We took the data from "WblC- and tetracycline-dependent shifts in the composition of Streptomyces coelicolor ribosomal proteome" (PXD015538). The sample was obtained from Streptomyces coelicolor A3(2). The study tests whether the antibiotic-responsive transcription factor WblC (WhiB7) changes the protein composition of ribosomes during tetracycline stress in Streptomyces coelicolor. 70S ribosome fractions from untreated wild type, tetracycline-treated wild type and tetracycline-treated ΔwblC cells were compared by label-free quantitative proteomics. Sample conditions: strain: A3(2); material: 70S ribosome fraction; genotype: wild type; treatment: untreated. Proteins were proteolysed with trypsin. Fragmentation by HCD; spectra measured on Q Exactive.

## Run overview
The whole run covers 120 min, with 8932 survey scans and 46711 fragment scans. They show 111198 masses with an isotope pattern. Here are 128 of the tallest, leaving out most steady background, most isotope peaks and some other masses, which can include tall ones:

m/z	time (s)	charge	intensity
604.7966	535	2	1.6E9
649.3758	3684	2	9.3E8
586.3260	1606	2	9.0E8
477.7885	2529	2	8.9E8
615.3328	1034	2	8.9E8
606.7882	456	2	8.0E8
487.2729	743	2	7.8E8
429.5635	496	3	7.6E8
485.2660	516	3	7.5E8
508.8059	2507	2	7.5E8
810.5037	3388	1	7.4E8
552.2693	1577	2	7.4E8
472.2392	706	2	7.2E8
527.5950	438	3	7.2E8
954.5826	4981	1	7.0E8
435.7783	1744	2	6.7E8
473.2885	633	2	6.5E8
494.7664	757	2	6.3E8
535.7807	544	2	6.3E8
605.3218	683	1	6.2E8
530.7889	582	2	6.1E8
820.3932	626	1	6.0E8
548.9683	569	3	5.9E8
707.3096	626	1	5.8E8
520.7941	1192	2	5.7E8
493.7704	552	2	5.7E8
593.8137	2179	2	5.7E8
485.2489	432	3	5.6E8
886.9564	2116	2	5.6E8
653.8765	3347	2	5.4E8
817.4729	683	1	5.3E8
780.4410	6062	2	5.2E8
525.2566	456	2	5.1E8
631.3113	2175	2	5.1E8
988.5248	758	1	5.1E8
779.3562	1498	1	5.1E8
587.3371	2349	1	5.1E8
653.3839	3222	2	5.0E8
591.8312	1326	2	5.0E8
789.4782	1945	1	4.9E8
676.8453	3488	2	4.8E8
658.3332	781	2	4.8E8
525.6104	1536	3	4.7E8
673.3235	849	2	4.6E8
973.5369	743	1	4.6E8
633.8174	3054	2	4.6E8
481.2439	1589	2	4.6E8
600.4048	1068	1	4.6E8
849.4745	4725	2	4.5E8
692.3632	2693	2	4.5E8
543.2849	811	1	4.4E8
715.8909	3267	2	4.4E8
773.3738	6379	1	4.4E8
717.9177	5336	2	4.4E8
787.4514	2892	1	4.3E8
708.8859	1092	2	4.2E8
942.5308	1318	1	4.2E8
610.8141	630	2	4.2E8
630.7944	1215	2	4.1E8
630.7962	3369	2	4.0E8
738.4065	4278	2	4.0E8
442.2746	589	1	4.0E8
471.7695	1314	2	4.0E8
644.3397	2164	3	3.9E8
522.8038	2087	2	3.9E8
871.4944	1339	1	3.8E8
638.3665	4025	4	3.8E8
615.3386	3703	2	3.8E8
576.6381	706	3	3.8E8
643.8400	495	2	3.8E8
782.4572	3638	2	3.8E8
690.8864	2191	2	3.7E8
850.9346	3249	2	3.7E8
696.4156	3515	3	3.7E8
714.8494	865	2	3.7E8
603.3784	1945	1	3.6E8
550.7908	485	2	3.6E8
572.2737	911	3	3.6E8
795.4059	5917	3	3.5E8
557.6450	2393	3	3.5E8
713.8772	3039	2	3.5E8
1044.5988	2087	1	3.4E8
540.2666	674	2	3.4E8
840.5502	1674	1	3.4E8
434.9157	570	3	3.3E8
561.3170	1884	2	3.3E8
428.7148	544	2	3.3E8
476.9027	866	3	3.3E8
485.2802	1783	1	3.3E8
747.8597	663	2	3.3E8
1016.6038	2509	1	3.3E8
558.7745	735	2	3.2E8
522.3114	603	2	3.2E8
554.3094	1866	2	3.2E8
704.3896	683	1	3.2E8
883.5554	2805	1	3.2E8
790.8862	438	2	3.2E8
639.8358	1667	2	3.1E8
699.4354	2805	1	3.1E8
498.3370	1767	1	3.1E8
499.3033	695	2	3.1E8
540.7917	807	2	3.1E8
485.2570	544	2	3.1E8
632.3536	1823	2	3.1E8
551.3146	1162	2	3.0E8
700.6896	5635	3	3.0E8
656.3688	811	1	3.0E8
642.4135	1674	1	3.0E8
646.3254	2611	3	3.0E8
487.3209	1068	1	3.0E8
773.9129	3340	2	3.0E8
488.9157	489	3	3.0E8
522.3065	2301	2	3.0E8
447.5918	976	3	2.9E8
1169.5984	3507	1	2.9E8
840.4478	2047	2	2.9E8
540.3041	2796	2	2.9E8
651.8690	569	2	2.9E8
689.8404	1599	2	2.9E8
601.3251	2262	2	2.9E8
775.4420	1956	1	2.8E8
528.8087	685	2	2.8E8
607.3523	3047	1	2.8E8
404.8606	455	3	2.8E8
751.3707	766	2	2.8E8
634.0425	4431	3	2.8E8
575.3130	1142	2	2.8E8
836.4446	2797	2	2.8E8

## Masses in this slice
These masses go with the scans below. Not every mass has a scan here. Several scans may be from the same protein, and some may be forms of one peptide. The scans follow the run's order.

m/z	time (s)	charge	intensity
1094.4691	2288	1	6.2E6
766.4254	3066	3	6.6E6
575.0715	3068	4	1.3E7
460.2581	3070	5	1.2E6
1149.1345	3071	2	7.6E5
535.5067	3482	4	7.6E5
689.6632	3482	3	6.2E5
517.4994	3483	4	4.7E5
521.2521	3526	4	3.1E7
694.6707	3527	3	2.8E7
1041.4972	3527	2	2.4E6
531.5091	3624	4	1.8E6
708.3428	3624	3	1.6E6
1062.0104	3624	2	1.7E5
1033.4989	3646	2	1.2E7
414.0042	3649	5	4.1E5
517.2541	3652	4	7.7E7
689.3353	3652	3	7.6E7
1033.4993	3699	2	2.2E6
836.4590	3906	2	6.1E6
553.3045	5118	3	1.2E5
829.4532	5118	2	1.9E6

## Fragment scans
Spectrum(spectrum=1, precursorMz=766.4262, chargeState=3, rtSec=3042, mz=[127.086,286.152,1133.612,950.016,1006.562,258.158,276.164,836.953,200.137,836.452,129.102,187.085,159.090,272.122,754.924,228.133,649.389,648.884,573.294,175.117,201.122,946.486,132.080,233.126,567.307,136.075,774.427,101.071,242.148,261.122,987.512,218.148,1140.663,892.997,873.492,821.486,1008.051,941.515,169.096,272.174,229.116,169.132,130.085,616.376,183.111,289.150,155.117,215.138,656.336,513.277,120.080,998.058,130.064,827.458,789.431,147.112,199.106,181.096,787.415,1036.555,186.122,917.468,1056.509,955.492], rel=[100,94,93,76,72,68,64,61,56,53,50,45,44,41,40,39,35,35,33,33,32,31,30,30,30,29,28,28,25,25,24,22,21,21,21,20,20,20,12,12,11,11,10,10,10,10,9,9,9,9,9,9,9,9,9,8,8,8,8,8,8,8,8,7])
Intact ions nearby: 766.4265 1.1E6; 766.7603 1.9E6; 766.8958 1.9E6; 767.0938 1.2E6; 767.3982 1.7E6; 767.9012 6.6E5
What it could be:
1) VWINIYPDRPLTKKPAETR - 0.99
Source protein: Large ribosomal subunit protein uL16 (rplP, Q9L0D3)
Marked peaks: 175.117 y1, 276.164 y2, 573.294 y5, 1140.663 y10, 648.884 y11(2+), 754.924 y13(2+), 836.452 y14(2+), 892.997 y15(2+), 950.016 y16(2+), 1006.562 y17(2+), 286.152 b2, 513.277 b4, 258.158 a2, 169.096 internal-PA, 200.137 internal-IN-28, 215.138 internal-LT, 228.133 internal-IN, 233.126 internal-YP-28, 261.122 internal-YP, 136.075 imm(Y), 159.090 imm(W), 649.389 y11(2+) iso1, 836.953 y14(2+) iso1

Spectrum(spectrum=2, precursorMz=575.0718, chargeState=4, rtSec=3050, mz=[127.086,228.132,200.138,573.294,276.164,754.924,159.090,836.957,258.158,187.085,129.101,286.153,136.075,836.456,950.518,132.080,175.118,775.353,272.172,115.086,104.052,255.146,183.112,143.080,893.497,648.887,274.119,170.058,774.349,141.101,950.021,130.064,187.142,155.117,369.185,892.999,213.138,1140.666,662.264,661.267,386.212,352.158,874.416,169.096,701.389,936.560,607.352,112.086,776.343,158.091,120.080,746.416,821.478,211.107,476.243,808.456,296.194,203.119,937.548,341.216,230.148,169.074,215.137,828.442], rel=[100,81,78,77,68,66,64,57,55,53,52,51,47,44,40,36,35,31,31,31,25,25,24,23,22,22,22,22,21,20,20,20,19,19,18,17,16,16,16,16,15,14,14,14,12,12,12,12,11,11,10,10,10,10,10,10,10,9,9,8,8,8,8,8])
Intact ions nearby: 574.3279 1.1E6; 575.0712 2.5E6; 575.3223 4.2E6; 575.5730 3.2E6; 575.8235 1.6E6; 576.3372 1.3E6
The same neutral mass as scan 1, in a different charge state and at about the same time. Shared peaks include that scan's y2, y5, y10, y11(2+), y13(2+), y14(2+), y15(2+) and y16(2+).
What it could be:
1) VWINIYPDRPLTKKPAETR - 0.99
Source protein: Large ribosomal subunit protein uL16 (rplP, Q9L0D3)
Marked peaks: 175.118 y1, 276.164 y2, 476.243 y4, 573.294 y5, 701.389 y6, 1140.666 y10, 648.887 y11(2+), 754.924 y13(2+), 836.456 y14(2+), 892.999 y15(2+), 950.021 y16(2+), 286.153 b2, 158.091 y1-17, 746.416 y13-17(2+), 258.158 a2, 341.216 internal-INI, 369.185 internal-PDR, 112.086 imm(R-17), 136.075 imm(Y), 159.090 imm(W), 836.957 y14(2+) iso1, 893.497 y15(2+) iso1, 950.518 y16(2+) iso1

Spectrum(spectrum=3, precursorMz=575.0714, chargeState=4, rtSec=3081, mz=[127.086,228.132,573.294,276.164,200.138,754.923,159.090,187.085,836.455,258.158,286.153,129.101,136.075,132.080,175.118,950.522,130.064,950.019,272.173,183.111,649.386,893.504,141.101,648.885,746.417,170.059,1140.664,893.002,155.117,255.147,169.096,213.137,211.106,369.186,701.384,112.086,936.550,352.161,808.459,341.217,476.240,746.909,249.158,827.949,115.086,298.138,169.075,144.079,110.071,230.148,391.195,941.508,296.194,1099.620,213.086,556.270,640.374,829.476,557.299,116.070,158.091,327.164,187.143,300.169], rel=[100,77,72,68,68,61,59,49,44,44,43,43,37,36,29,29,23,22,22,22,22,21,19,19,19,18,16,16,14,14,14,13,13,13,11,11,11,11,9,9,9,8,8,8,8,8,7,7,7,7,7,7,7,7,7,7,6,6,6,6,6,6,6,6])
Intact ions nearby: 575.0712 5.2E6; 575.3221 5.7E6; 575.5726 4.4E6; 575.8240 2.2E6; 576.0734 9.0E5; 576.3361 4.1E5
The same neutral mass as scan 1, at another charge. The peaks in common include that scan's y2, y5, y10, y11(2+), y13(2+), y14(2+), y15(2+) and y16(2+).
What it could be:
1) VWINIYPDRPLTKKPAETR - 0.99
Source protein: Large ribosomal subunit protein uL16 (rplP, Q9L0D3)
Marked peaks: 175.118 y1, 276.164 y2, 476.240 y4, 573.294 y5, 701.384 y6, 829.476 y7, 1140.664 y10, 648.885 y11(2+), 754.923 y13(2+), 836.455 y14(2+), 893.002 y15(2+), 950.019 y16(2+), 286.153 b2, 158.091 y1-17, 556.270 y5-17, 640.374 y11-17(2+), 746.417 y13-17(2+), 827.949 y14-17(2+), 941.508 y16-17(2+), 258.158 a2, 141.101 internal-PA-28, 169.096 internal-PA, 200.138 internal-IN-28, 213.086 internal-PD, 228.132 internal-IN, 230.148 internal-TK, 272.173 internal-WI-28, 298.138 internal-PAE, 300.169 internal-WI, 341.217 internal-INI, 369.186 internal-PDR, 391.195 internal-NIY, 112.086 imm(R-17), 136.075 imm(Y), 159.090 imm(W), 649.386 y11(2+) iso1, 893.504 y15(2+) iso1, 950.522 y16(2+) iso1

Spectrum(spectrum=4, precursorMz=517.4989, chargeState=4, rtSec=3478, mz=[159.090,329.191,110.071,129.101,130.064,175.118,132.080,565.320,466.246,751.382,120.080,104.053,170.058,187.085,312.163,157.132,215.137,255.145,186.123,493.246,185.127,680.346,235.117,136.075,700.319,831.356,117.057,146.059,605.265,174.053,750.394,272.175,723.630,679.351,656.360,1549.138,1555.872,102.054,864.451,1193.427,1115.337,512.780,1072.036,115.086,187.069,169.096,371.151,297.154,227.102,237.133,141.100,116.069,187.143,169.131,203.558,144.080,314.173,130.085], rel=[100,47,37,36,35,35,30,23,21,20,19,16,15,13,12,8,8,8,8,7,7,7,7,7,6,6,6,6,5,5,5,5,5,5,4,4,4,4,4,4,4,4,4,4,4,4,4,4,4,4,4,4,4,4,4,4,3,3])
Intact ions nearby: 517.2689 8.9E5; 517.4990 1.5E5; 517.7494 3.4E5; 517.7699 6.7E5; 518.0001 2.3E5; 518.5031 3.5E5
What it could be:
1) MGSGKGSPEWWIAN[+0.9840]VHPGR - 0.98
Source protein: Large ribosomal subunit protein uL16 (rplP, Q9L0D3)
Marked peaks: 175.118 y1, 329.191 y3, 466.246 y4, 565.320 y5, 680.346 y6, 751.382 y7, 864.451 y8, 605.265 b7, 831.356 b9, 312.163 y3-17, 157.132 internal-IA-28, 185.127 internal-IA, 186.123 internal-GK, 187.069 internal-AN[+0.9840], 227.102 internal-PE, 235.117 internal-HP, 237.133 internal-VH, 371.151 internal-GSPE, 102.054 imm(E), 104.053 imm(M), 110.071 imm(H), 159.090 imm(W)

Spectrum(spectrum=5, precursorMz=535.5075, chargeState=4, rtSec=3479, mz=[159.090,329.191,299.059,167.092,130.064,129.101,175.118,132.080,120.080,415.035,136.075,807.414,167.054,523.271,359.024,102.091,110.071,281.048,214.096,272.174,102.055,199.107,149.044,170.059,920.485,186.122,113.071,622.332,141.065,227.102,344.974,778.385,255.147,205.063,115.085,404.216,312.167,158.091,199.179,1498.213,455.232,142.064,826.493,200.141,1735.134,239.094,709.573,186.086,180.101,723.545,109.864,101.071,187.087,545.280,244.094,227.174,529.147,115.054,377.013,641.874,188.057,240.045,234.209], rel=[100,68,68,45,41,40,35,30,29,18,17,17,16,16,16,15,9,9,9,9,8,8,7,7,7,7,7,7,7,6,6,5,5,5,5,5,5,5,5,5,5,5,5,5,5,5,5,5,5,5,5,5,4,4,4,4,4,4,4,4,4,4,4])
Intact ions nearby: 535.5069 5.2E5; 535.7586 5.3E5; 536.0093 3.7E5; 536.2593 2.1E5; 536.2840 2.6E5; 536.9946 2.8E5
What it could be:
1) M[+15.9949]GSGKGSPEWWIANVH[+57.0215]PGR - 0.35
Source protein: Large ribosomal subunit protein uL16 (rplP, Q9L0D3), if the peptide is right
Marked peaks: 175.118 y1, 329.191 y3, 523.271 y4, 622.332 y5, 807.414 y7, 404.216 y7(2+), 205.063 b2, 158.091 y1-17, 312.167 y3-17, 545.280 y9-17(2+), 141.065 b2-64, 102.055 imm(E), 110.071 imm(H), 159.090 imm(W)

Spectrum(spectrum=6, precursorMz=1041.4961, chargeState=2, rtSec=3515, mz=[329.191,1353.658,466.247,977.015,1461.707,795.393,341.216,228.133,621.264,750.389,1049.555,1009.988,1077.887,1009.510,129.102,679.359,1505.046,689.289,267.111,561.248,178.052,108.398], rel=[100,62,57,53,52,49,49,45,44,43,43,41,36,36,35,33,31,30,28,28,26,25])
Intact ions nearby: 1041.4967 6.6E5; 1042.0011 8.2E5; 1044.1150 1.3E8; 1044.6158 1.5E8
What it could be:
1) M[+15.9949]GSGKGSPEWWIANVHPGR - 0.90
Source protein: Large ribosomal subunit protein uL16 (rplP, Q9L0D3)
Marked peaks: 329.191 y3, 466.247 y4, 679.359 y6, 750.389 y7, 1049.555 y9, 1461.707 y12, 621.264 b7

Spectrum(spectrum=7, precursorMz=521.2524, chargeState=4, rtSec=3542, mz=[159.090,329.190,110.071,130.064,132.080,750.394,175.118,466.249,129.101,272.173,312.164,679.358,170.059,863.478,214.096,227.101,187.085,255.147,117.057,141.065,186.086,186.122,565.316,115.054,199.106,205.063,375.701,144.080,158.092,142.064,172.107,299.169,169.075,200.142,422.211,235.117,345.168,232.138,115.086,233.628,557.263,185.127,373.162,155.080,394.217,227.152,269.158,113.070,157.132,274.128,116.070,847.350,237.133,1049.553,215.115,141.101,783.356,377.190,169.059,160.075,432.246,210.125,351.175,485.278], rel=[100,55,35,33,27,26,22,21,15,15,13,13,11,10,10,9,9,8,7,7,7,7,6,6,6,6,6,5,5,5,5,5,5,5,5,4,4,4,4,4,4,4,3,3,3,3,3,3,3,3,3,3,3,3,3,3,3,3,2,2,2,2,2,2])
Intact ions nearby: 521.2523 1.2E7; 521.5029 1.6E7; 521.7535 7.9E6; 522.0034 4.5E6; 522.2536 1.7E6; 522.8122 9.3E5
Same neutral mass as scan 6, in a different charge state and at about the same time. The peaks in common include scan 6's y3, y4, y6, y7 and y9.
What it could be:
1) M[+15.9949]GSGKGSPEWWIANVHPGR - 0.99
Source protein: Large ribosomal subunit protein uL16 (rplP, Q9L0D3)
Marked peaks: 175.118 y1, 232.138 y2, 329.190 y3, 466.249 y4, 233.628 y4(2+), 565.316 y5, 679.358 y6, 750.394 y7, 375.701 y7(2+), 863.478 y8, 432.246 y8(2+), 1049.553 y9, 205.063 b2, 847.350 b9, 158.092 y1-17, 215.115 y2-17, 312.164 y3-17, 141.065 b2-64, 557.263 b7-64, 783.356 b9-64, 155.080 internal-PG, 157.132 internal-IA-28, 185.127 internal-IA, 186.086 internal-AN, 186.122 internal-GK, 199.106 internal-PE-28, 227.101 internal-PE, 235.117 internal-HP, 237.133 internal-VH, 299.169 internal-IAN, 345.168 internal-WW-28, 351.175 internal-NVH, 373.162 internal-WW, 422.211 internal-ANVH, 110.071 imm(H), 159.090 imm(W)

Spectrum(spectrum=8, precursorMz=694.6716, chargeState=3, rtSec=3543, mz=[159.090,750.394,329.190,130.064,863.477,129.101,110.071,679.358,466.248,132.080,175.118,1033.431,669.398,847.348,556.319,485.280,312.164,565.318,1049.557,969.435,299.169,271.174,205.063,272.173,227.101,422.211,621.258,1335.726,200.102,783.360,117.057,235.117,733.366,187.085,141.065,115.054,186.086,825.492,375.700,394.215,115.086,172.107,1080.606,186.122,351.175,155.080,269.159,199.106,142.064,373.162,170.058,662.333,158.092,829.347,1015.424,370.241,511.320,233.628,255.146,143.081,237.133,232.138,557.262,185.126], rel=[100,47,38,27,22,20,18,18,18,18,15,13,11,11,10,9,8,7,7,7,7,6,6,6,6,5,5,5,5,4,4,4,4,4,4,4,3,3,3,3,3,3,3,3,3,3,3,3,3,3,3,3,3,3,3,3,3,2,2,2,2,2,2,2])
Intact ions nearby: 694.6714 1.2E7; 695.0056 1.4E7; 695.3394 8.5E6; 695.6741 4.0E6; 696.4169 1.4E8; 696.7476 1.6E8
The same neutral mass as scan 7, in a different charge state and at about the same time. The peaks in common include that scan's y4, y4(2+), y5, y6, y7, y7(2+), y8 and y9.
What it could be:
1) M[+15.9949]GSGKGSPEWWIANVHPGR - 0.90
Source protein: Large ribosomal subunit protein uL16 (rplP, Q9L0D3)
Marked peaks: 175.118 y1, 232.138 y2, 329.190 y3, 466.248 y4, 233.628 y4(2+), 565.318 y5, 679.358 y6, 750.394 y7, 375.700 y7(2+), 863.477 y8, 1049.557 y9, 205.063 b2, 621.258 b7, 847.348 b9, 1033.431 b10, 158.092 y1-17, 312.164 y3-17, 662.333 y6-17, 733.366 y7-17, 141.065 b2-64, 557.262 b7-64, 783.360 b9-64, 829.347 b9-18, 969.435 b10-64, 1015.424 b10-18, 155.080 internal-PG, 185.126 internal-IA, 186.086 internal-AN, 186.122 internal-GK, 199.106 internal-PE-28, 227.101 internal-PE, 235.117 internal-HP, 237.133 internal-VH, 299.169 internal-IAN, 351.175 internal-NVH, 373.162 internal-WW, 422.211 internal-ANVH, 110.071 imm(H), 159.090 imm(W)

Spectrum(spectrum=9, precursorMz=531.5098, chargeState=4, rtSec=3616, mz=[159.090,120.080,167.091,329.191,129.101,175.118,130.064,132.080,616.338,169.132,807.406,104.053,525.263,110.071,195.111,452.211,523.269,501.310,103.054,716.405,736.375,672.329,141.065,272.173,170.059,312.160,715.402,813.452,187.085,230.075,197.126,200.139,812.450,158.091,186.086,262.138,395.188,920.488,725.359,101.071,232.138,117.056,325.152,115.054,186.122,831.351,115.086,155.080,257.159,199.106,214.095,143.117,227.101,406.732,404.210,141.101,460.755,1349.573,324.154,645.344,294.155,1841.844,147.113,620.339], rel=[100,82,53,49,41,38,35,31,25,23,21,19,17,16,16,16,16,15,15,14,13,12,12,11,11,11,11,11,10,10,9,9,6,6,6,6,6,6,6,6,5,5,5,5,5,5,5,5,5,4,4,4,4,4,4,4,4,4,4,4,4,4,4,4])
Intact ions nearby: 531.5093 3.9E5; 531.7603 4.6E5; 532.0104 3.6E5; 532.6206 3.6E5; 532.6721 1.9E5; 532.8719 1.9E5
What it could be:
1) MGSGKGSPEWWIANVH[+57.0215]PGR - 0.40
Source protein: Large ribosomal subunit protein uL16 (rplP, Q9L0D3), if the peptide is right
Marked peaks: 175.118 y1, 232.138 y2, 329.191 y3, 523.269 y4, 262.138 y4(2+), 736.375 y6, 807.406 y7, 404.210 y7(2+), 920.488 y8, 460.755 y8(2+), 831.351 b9, 158.091 y1-17, 312.160 y3-17, 104.053 imm(M), 110.071 imm(H), 159.090 imm(W)

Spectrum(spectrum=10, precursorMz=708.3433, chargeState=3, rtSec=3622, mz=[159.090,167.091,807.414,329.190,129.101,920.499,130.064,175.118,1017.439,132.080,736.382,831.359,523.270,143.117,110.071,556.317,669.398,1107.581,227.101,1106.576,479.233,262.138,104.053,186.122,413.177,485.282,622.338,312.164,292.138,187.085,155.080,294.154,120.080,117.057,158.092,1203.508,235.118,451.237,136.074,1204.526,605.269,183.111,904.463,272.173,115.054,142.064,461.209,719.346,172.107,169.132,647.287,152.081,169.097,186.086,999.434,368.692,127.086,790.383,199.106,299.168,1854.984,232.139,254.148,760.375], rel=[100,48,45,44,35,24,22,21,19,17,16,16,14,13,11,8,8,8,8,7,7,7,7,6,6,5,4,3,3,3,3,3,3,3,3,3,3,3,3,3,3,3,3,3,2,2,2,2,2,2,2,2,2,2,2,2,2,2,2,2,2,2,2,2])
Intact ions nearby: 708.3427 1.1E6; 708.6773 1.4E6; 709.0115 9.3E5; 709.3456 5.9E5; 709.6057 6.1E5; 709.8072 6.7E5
Compared with scan 8, this peptide measures about 41.02 Da heavier. Shared peaks include that scan's y1, y2 and y3.
What it could be:
1) MGSGKGSPEWWIANVH[+57.0215]PGR - 0.90
Source protein: Large ribosomal subunit protein uL16 (rplP, Q9L0D3)
Marked peaks: 175.118 y1, 232.139 y2, 329.190 y3, 523.270 y4, 262.138 y4(2+), 622.338 y5, 736.382 y6, 368.692 y6(2+), 807.414 y7, 920.499 y8, 1106.576 y9, 461.209 b5, 605.269 b7, 831.359 b9, 1017.439 b10, 1203.508 b11, 158.092 y1-17, 312.164 y3-17, 719.346 y6-17, 790.383 y7-17, 999.434 b10-18, 127.086 internal-PG-28, 155.080 internal-PG, 186.086 internal-AN, 186.122 internal-GK, 199.106 internal-PE-28, 227.101 internal-PE, 292.138 internal-H[+57.0215]P, 294.154 internal-VH[+57.0215], 299.168 internal-IAN, 413.177 internal-PEW, 479.233 internal-ANVH[+57.0215], 104.053 imm(M), 110.071 imm(H), 159.090 imm(W), 1107.581 y9 iso1

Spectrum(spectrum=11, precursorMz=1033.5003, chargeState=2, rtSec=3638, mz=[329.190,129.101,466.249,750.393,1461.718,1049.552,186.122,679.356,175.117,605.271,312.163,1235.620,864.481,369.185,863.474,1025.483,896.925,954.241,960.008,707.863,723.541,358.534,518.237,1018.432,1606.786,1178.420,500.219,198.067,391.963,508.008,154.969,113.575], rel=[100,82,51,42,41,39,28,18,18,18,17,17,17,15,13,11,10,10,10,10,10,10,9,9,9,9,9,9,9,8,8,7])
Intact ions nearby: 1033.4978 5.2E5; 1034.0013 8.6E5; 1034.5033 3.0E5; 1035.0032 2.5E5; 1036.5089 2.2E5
Relative to scan 10, the neutral mass is about 57.02 Da lighter. Recurring here: that scan's b7, y1 and y3. Shifted by that mass: scan 10's y4 to 466.249, y6 to 679.356, y7 to 750.393, y8 to 863.474, y9 to 1049.552.
What it could be:
1) MGSGKGSPEWWIANVHPGR - 0.99
Source protein: Large ribosomal subunit protein uL16 (rplP, Q9L0D3)
Marked peaks: 175.117 y1, 329.190 y3, 466.249 y4, 679.356 y6, 750.393 y7, 863.474 y8, 1049.552 y9, 1235.620 y10, 1461.718 y12, 518.237 b6, 605.271 b7, 312.163 y3-17, 500.219 b6-18, 186.122 internal-GK

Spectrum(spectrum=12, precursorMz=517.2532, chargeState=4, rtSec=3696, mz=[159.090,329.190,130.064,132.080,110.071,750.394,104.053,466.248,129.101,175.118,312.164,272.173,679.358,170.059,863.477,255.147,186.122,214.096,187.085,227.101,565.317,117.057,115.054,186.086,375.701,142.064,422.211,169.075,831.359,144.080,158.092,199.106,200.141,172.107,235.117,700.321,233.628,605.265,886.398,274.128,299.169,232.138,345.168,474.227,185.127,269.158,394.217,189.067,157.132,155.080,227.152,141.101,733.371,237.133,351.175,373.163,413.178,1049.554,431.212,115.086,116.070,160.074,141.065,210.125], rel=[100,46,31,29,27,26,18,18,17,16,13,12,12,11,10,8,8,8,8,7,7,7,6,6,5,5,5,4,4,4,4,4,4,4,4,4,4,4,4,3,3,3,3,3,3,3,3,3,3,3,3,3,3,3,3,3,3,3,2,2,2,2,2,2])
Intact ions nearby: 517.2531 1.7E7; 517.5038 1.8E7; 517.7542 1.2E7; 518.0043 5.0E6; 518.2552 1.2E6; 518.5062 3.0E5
The same neutral mass as scan 11, in a different charge state. Recurring here: that scan's b7, y1, y3, y4, y6, y7, y8 and y9.
What it could be:
1) MGSGKGSPEWWIANVHPGR - 0.99
Source protein: Large ribosomal subunit protein uL16 (rplP, Q9L0D3)
Marked peaks: 175.118 y1, 232.138 y2, 329.190 y3, 466.248 y4, 233.628 y4(2+), 565.317 y5, 679.358 y6, 750.394 y7, 375.701 y7(2+), 863.477 y8, 1049.554 y9, 189.067 b2, 605.265 b7, 831.359 b9, 158.092 y1-17, 312.164 y3-17, 733.371 y7-17, 155.080 internal-PG, 157.132 internal-IA-28, 185.127 internal-IA, 186.086 internal-AN, 186.122 internal-GK, 199.106 internal-PE-28, 227.101 internal-PE, 235.117 internal-HP, 237.133 internal-VH, 299.169 internal-IAN, 345.168 internal-WW-28, 351.175 internal-NVH, 373.163 internal-WW, 413.178 internal-PEW, 422.211 internal-ANVH, 104.053 imm(M), 110.071 imm(H), 159.090 imm(W)

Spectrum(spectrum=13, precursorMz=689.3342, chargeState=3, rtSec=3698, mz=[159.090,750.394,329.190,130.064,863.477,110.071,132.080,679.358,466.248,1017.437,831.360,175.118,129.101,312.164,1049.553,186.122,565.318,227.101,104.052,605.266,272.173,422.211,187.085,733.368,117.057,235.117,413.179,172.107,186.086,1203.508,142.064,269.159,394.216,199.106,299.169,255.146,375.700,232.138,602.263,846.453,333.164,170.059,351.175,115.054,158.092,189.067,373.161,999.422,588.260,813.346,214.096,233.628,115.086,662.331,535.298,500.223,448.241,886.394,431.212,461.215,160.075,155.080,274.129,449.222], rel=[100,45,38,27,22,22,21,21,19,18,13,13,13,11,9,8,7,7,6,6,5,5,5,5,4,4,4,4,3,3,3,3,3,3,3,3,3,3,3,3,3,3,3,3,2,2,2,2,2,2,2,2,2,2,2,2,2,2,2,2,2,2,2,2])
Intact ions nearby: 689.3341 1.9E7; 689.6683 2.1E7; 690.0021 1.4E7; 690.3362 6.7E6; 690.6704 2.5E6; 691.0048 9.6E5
Same neutral mass as scan 12, at another charge and at about the same time. The peaks in common include scan 12's y4, y4(2+), y5, y6, y7, y7(2+), y8 and y9.
What it could be:
1) MGSGKGSPEWWIANVHPGR - 0.99
Source protein: Large ribosomal subunit protein uL16 (rplP, Q9L0D3)
Marked peaks: 175.118 y1, 232.138 y2, 329.190 y3, 466.248 y4, 233.628 y4(2+), 565.318 y5, 679.358 y6, 750.394 y7, 375.700 y7(2+), 863.477 y8, 1049.553 y9, 189.067 b2, 461.215 b5, 605.266 b7, 831.360 b9, 1017.437 b10, 1203.508 b11, 602.263 b11(2+), 158.092 y1-17, 312.164 y3-17, 448.241 y4-18, 449.222 y4-17, 662.331 y6-17, 733.368 y7-17, 846.453 y8-17, 500.223 b6-18, 813.346 b9-18, 999.422 b10-18, 155.080 internal-PG, 186.086 internal-AN, 186.122 internal-GK, 199.106 internal-PE-28, 227.101 internal-PE, 235.117 internal-HP, 299.169 internal-IAN, 351.175 internal-NVH, 373.161 internal-WW, 413.179 internal-PEW, 422.211 internal-ANVH, 104.052 imm(M), 110.071 imm(H), 159.090 imm(W)

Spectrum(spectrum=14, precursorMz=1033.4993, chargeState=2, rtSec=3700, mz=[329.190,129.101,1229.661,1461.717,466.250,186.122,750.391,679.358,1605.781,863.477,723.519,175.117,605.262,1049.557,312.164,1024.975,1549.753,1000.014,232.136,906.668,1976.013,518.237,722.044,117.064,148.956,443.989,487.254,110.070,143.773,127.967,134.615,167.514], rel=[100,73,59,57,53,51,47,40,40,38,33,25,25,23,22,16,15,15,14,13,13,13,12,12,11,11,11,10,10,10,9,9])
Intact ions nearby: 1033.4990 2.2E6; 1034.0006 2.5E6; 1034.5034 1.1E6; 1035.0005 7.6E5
The same neutral mass as scan 12, in a different charge state and at about the same time. Recurring here: that scan's y1, y2, y3, y4, y6, y7, y8 and y9.
What it could be:
1) MGSGKGSPEWWIANVHPGR - 0.99
Source protein: Large ribosomal subunit protein uL16 (rplP, Q9L0D3)
Marked peaks: 175.117 y1, 232.136 y2, 329.190 y3, 466.250 y4, 679.358 y6, 750.391 y7, 863.477 y8, 1049.557 y9, 1461.717 y12, 1605.781 y14, 518.237 b6, 605.262 b7, 312.164 y3-17, 1024.975 precursor-17(2+), 186.122 internal-GK, 110.070 imm(H)

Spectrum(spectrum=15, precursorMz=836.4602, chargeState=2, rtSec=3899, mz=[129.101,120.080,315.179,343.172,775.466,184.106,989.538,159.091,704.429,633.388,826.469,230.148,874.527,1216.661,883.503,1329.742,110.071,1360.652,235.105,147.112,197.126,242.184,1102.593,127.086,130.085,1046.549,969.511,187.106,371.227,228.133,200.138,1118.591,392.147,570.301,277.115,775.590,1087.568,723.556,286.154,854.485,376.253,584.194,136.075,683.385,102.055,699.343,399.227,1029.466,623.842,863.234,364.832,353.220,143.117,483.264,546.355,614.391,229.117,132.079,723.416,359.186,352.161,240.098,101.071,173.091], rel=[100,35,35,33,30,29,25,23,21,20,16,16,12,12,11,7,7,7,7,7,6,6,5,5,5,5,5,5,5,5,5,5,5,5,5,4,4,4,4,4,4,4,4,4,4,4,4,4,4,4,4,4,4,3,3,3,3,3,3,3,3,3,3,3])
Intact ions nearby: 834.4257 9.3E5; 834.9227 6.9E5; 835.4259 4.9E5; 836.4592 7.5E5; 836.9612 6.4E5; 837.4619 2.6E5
What it could be:
1) [+57.0215]-VWINIYPDRPLTK - 0.70
Source protein: Large ribosomal subunit protein uL16 (rplP, Q9L0D3), if the peptide is right
Marked peaks: 147.112 y1, 614.391 y5, 826.469 y7, 989.538 y8, 1216.661 y10, 1329.742 y11, 343.172 b2, 570.301 b4, 683.385 b5, 130.085 y1-17, 230.148 y2-18, 129.101 a1, 315.179 a2, 200.138 internal-IN-28, 228.133 internal-IN, 136.075 imm(Y), 159.091 imm(W)

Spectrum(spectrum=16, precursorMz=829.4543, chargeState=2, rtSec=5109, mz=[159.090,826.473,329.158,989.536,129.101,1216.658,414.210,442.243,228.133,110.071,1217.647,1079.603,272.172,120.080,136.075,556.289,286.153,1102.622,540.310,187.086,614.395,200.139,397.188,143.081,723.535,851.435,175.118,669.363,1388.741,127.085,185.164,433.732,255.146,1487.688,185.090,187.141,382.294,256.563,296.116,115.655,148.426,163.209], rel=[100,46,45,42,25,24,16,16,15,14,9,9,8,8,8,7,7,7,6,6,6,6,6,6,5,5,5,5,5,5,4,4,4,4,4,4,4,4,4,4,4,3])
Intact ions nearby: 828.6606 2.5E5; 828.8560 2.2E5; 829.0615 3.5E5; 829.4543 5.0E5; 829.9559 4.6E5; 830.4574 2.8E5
What it could be:
1) [+43.0058]-VWINIYPDRPLTK - 0.90
Source protein: Large ribosomal subunit protein uL16 (rplP, Q9L0D3)
Marked peaks: 614.395 y5, 826.473 y7, 989.536 y8, 1102.622 y9, 1216.658 y10, 143.081 b1, 329.158 b2, 442.243 b3, 556.289 b4, 669.363 b5, 129.101 y1-18, 200.139 internal-IN-28, 228.133 internal-IN, 414.210 internal-WIN, 136.075 imm(Y), 159.090 imm(W)

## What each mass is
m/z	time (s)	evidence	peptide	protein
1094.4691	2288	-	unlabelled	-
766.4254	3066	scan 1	VWINIYPDRPLTKKPAETR	rplP
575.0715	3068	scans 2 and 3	VWINIYPDRPLTKKPAETR	rplP
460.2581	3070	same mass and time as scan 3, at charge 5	VWINIYPDRPLTKKPAETR	rplP
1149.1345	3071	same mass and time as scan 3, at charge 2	VWINIYPDRPLTKKPAETR	rplP
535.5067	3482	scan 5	M[+15.9949]GSGKGSPEWWIANVH[+57.0215]PGR (only a guess)	rplP, if the peptide is right
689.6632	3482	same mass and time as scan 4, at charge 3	MGSGKGSPEWWIAN[+0.9840]VHPGR	rplP
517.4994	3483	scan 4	MGSGKGSPEWWIAN[+0.9840]VHPGR	rplP
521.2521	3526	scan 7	M[+15.9949]GSGKGSPEWWIANVHPGR	rplP
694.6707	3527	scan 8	M[+15.9949]GSGKGSPEWWIANVHPGR	rplP
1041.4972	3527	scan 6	M[+15.9949]GSGKGSPEWWIANVHPGR	rplP
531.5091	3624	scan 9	MGSGKGSPEWWIANVH[+57.0215]PGR (only a guess)	rplP, if the peptide is right
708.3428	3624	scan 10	MGSGKGSPEWWIANVH[+57.0215]PGR	rplP
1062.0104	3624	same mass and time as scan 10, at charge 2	MGSGKGSPEWWIANVH[+57.0215]PGR	rplP
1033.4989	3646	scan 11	MGSGKGSPEWWIANVHPGR	rplP
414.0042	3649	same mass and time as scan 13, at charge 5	MGSGKGSPEWWIANVHPGR	rplP
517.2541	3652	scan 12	MGSGKGSPEWWIANVHPGR	rplP
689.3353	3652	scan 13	MGSGKGSPEWWIANVHPGR	rplP
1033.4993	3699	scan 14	MGSGKGSPEWWIANVHPGR	rplP
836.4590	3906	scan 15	[+57.0215]-VWINIYPDRPLTK (uncertain)	rplP, if the peptide is right
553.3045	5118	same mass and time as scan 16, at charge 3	[+43.0058]-VWINIYPDRPLTK	rplP
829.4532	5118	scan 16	[+43.0058]-VWINIYPDRPLTK	rplP

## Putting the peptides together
- Scans 1, 2, 3, 4, 6, 7, 8, 10, 11, 12, 13, 14 and 16: 3 peptides of Large ribosomal subunit protein uL16 (rplP, Q9L0D3). These scans cover residues 64-101 of its 139 residues. Scans 5, 9 and 15 may belong here too.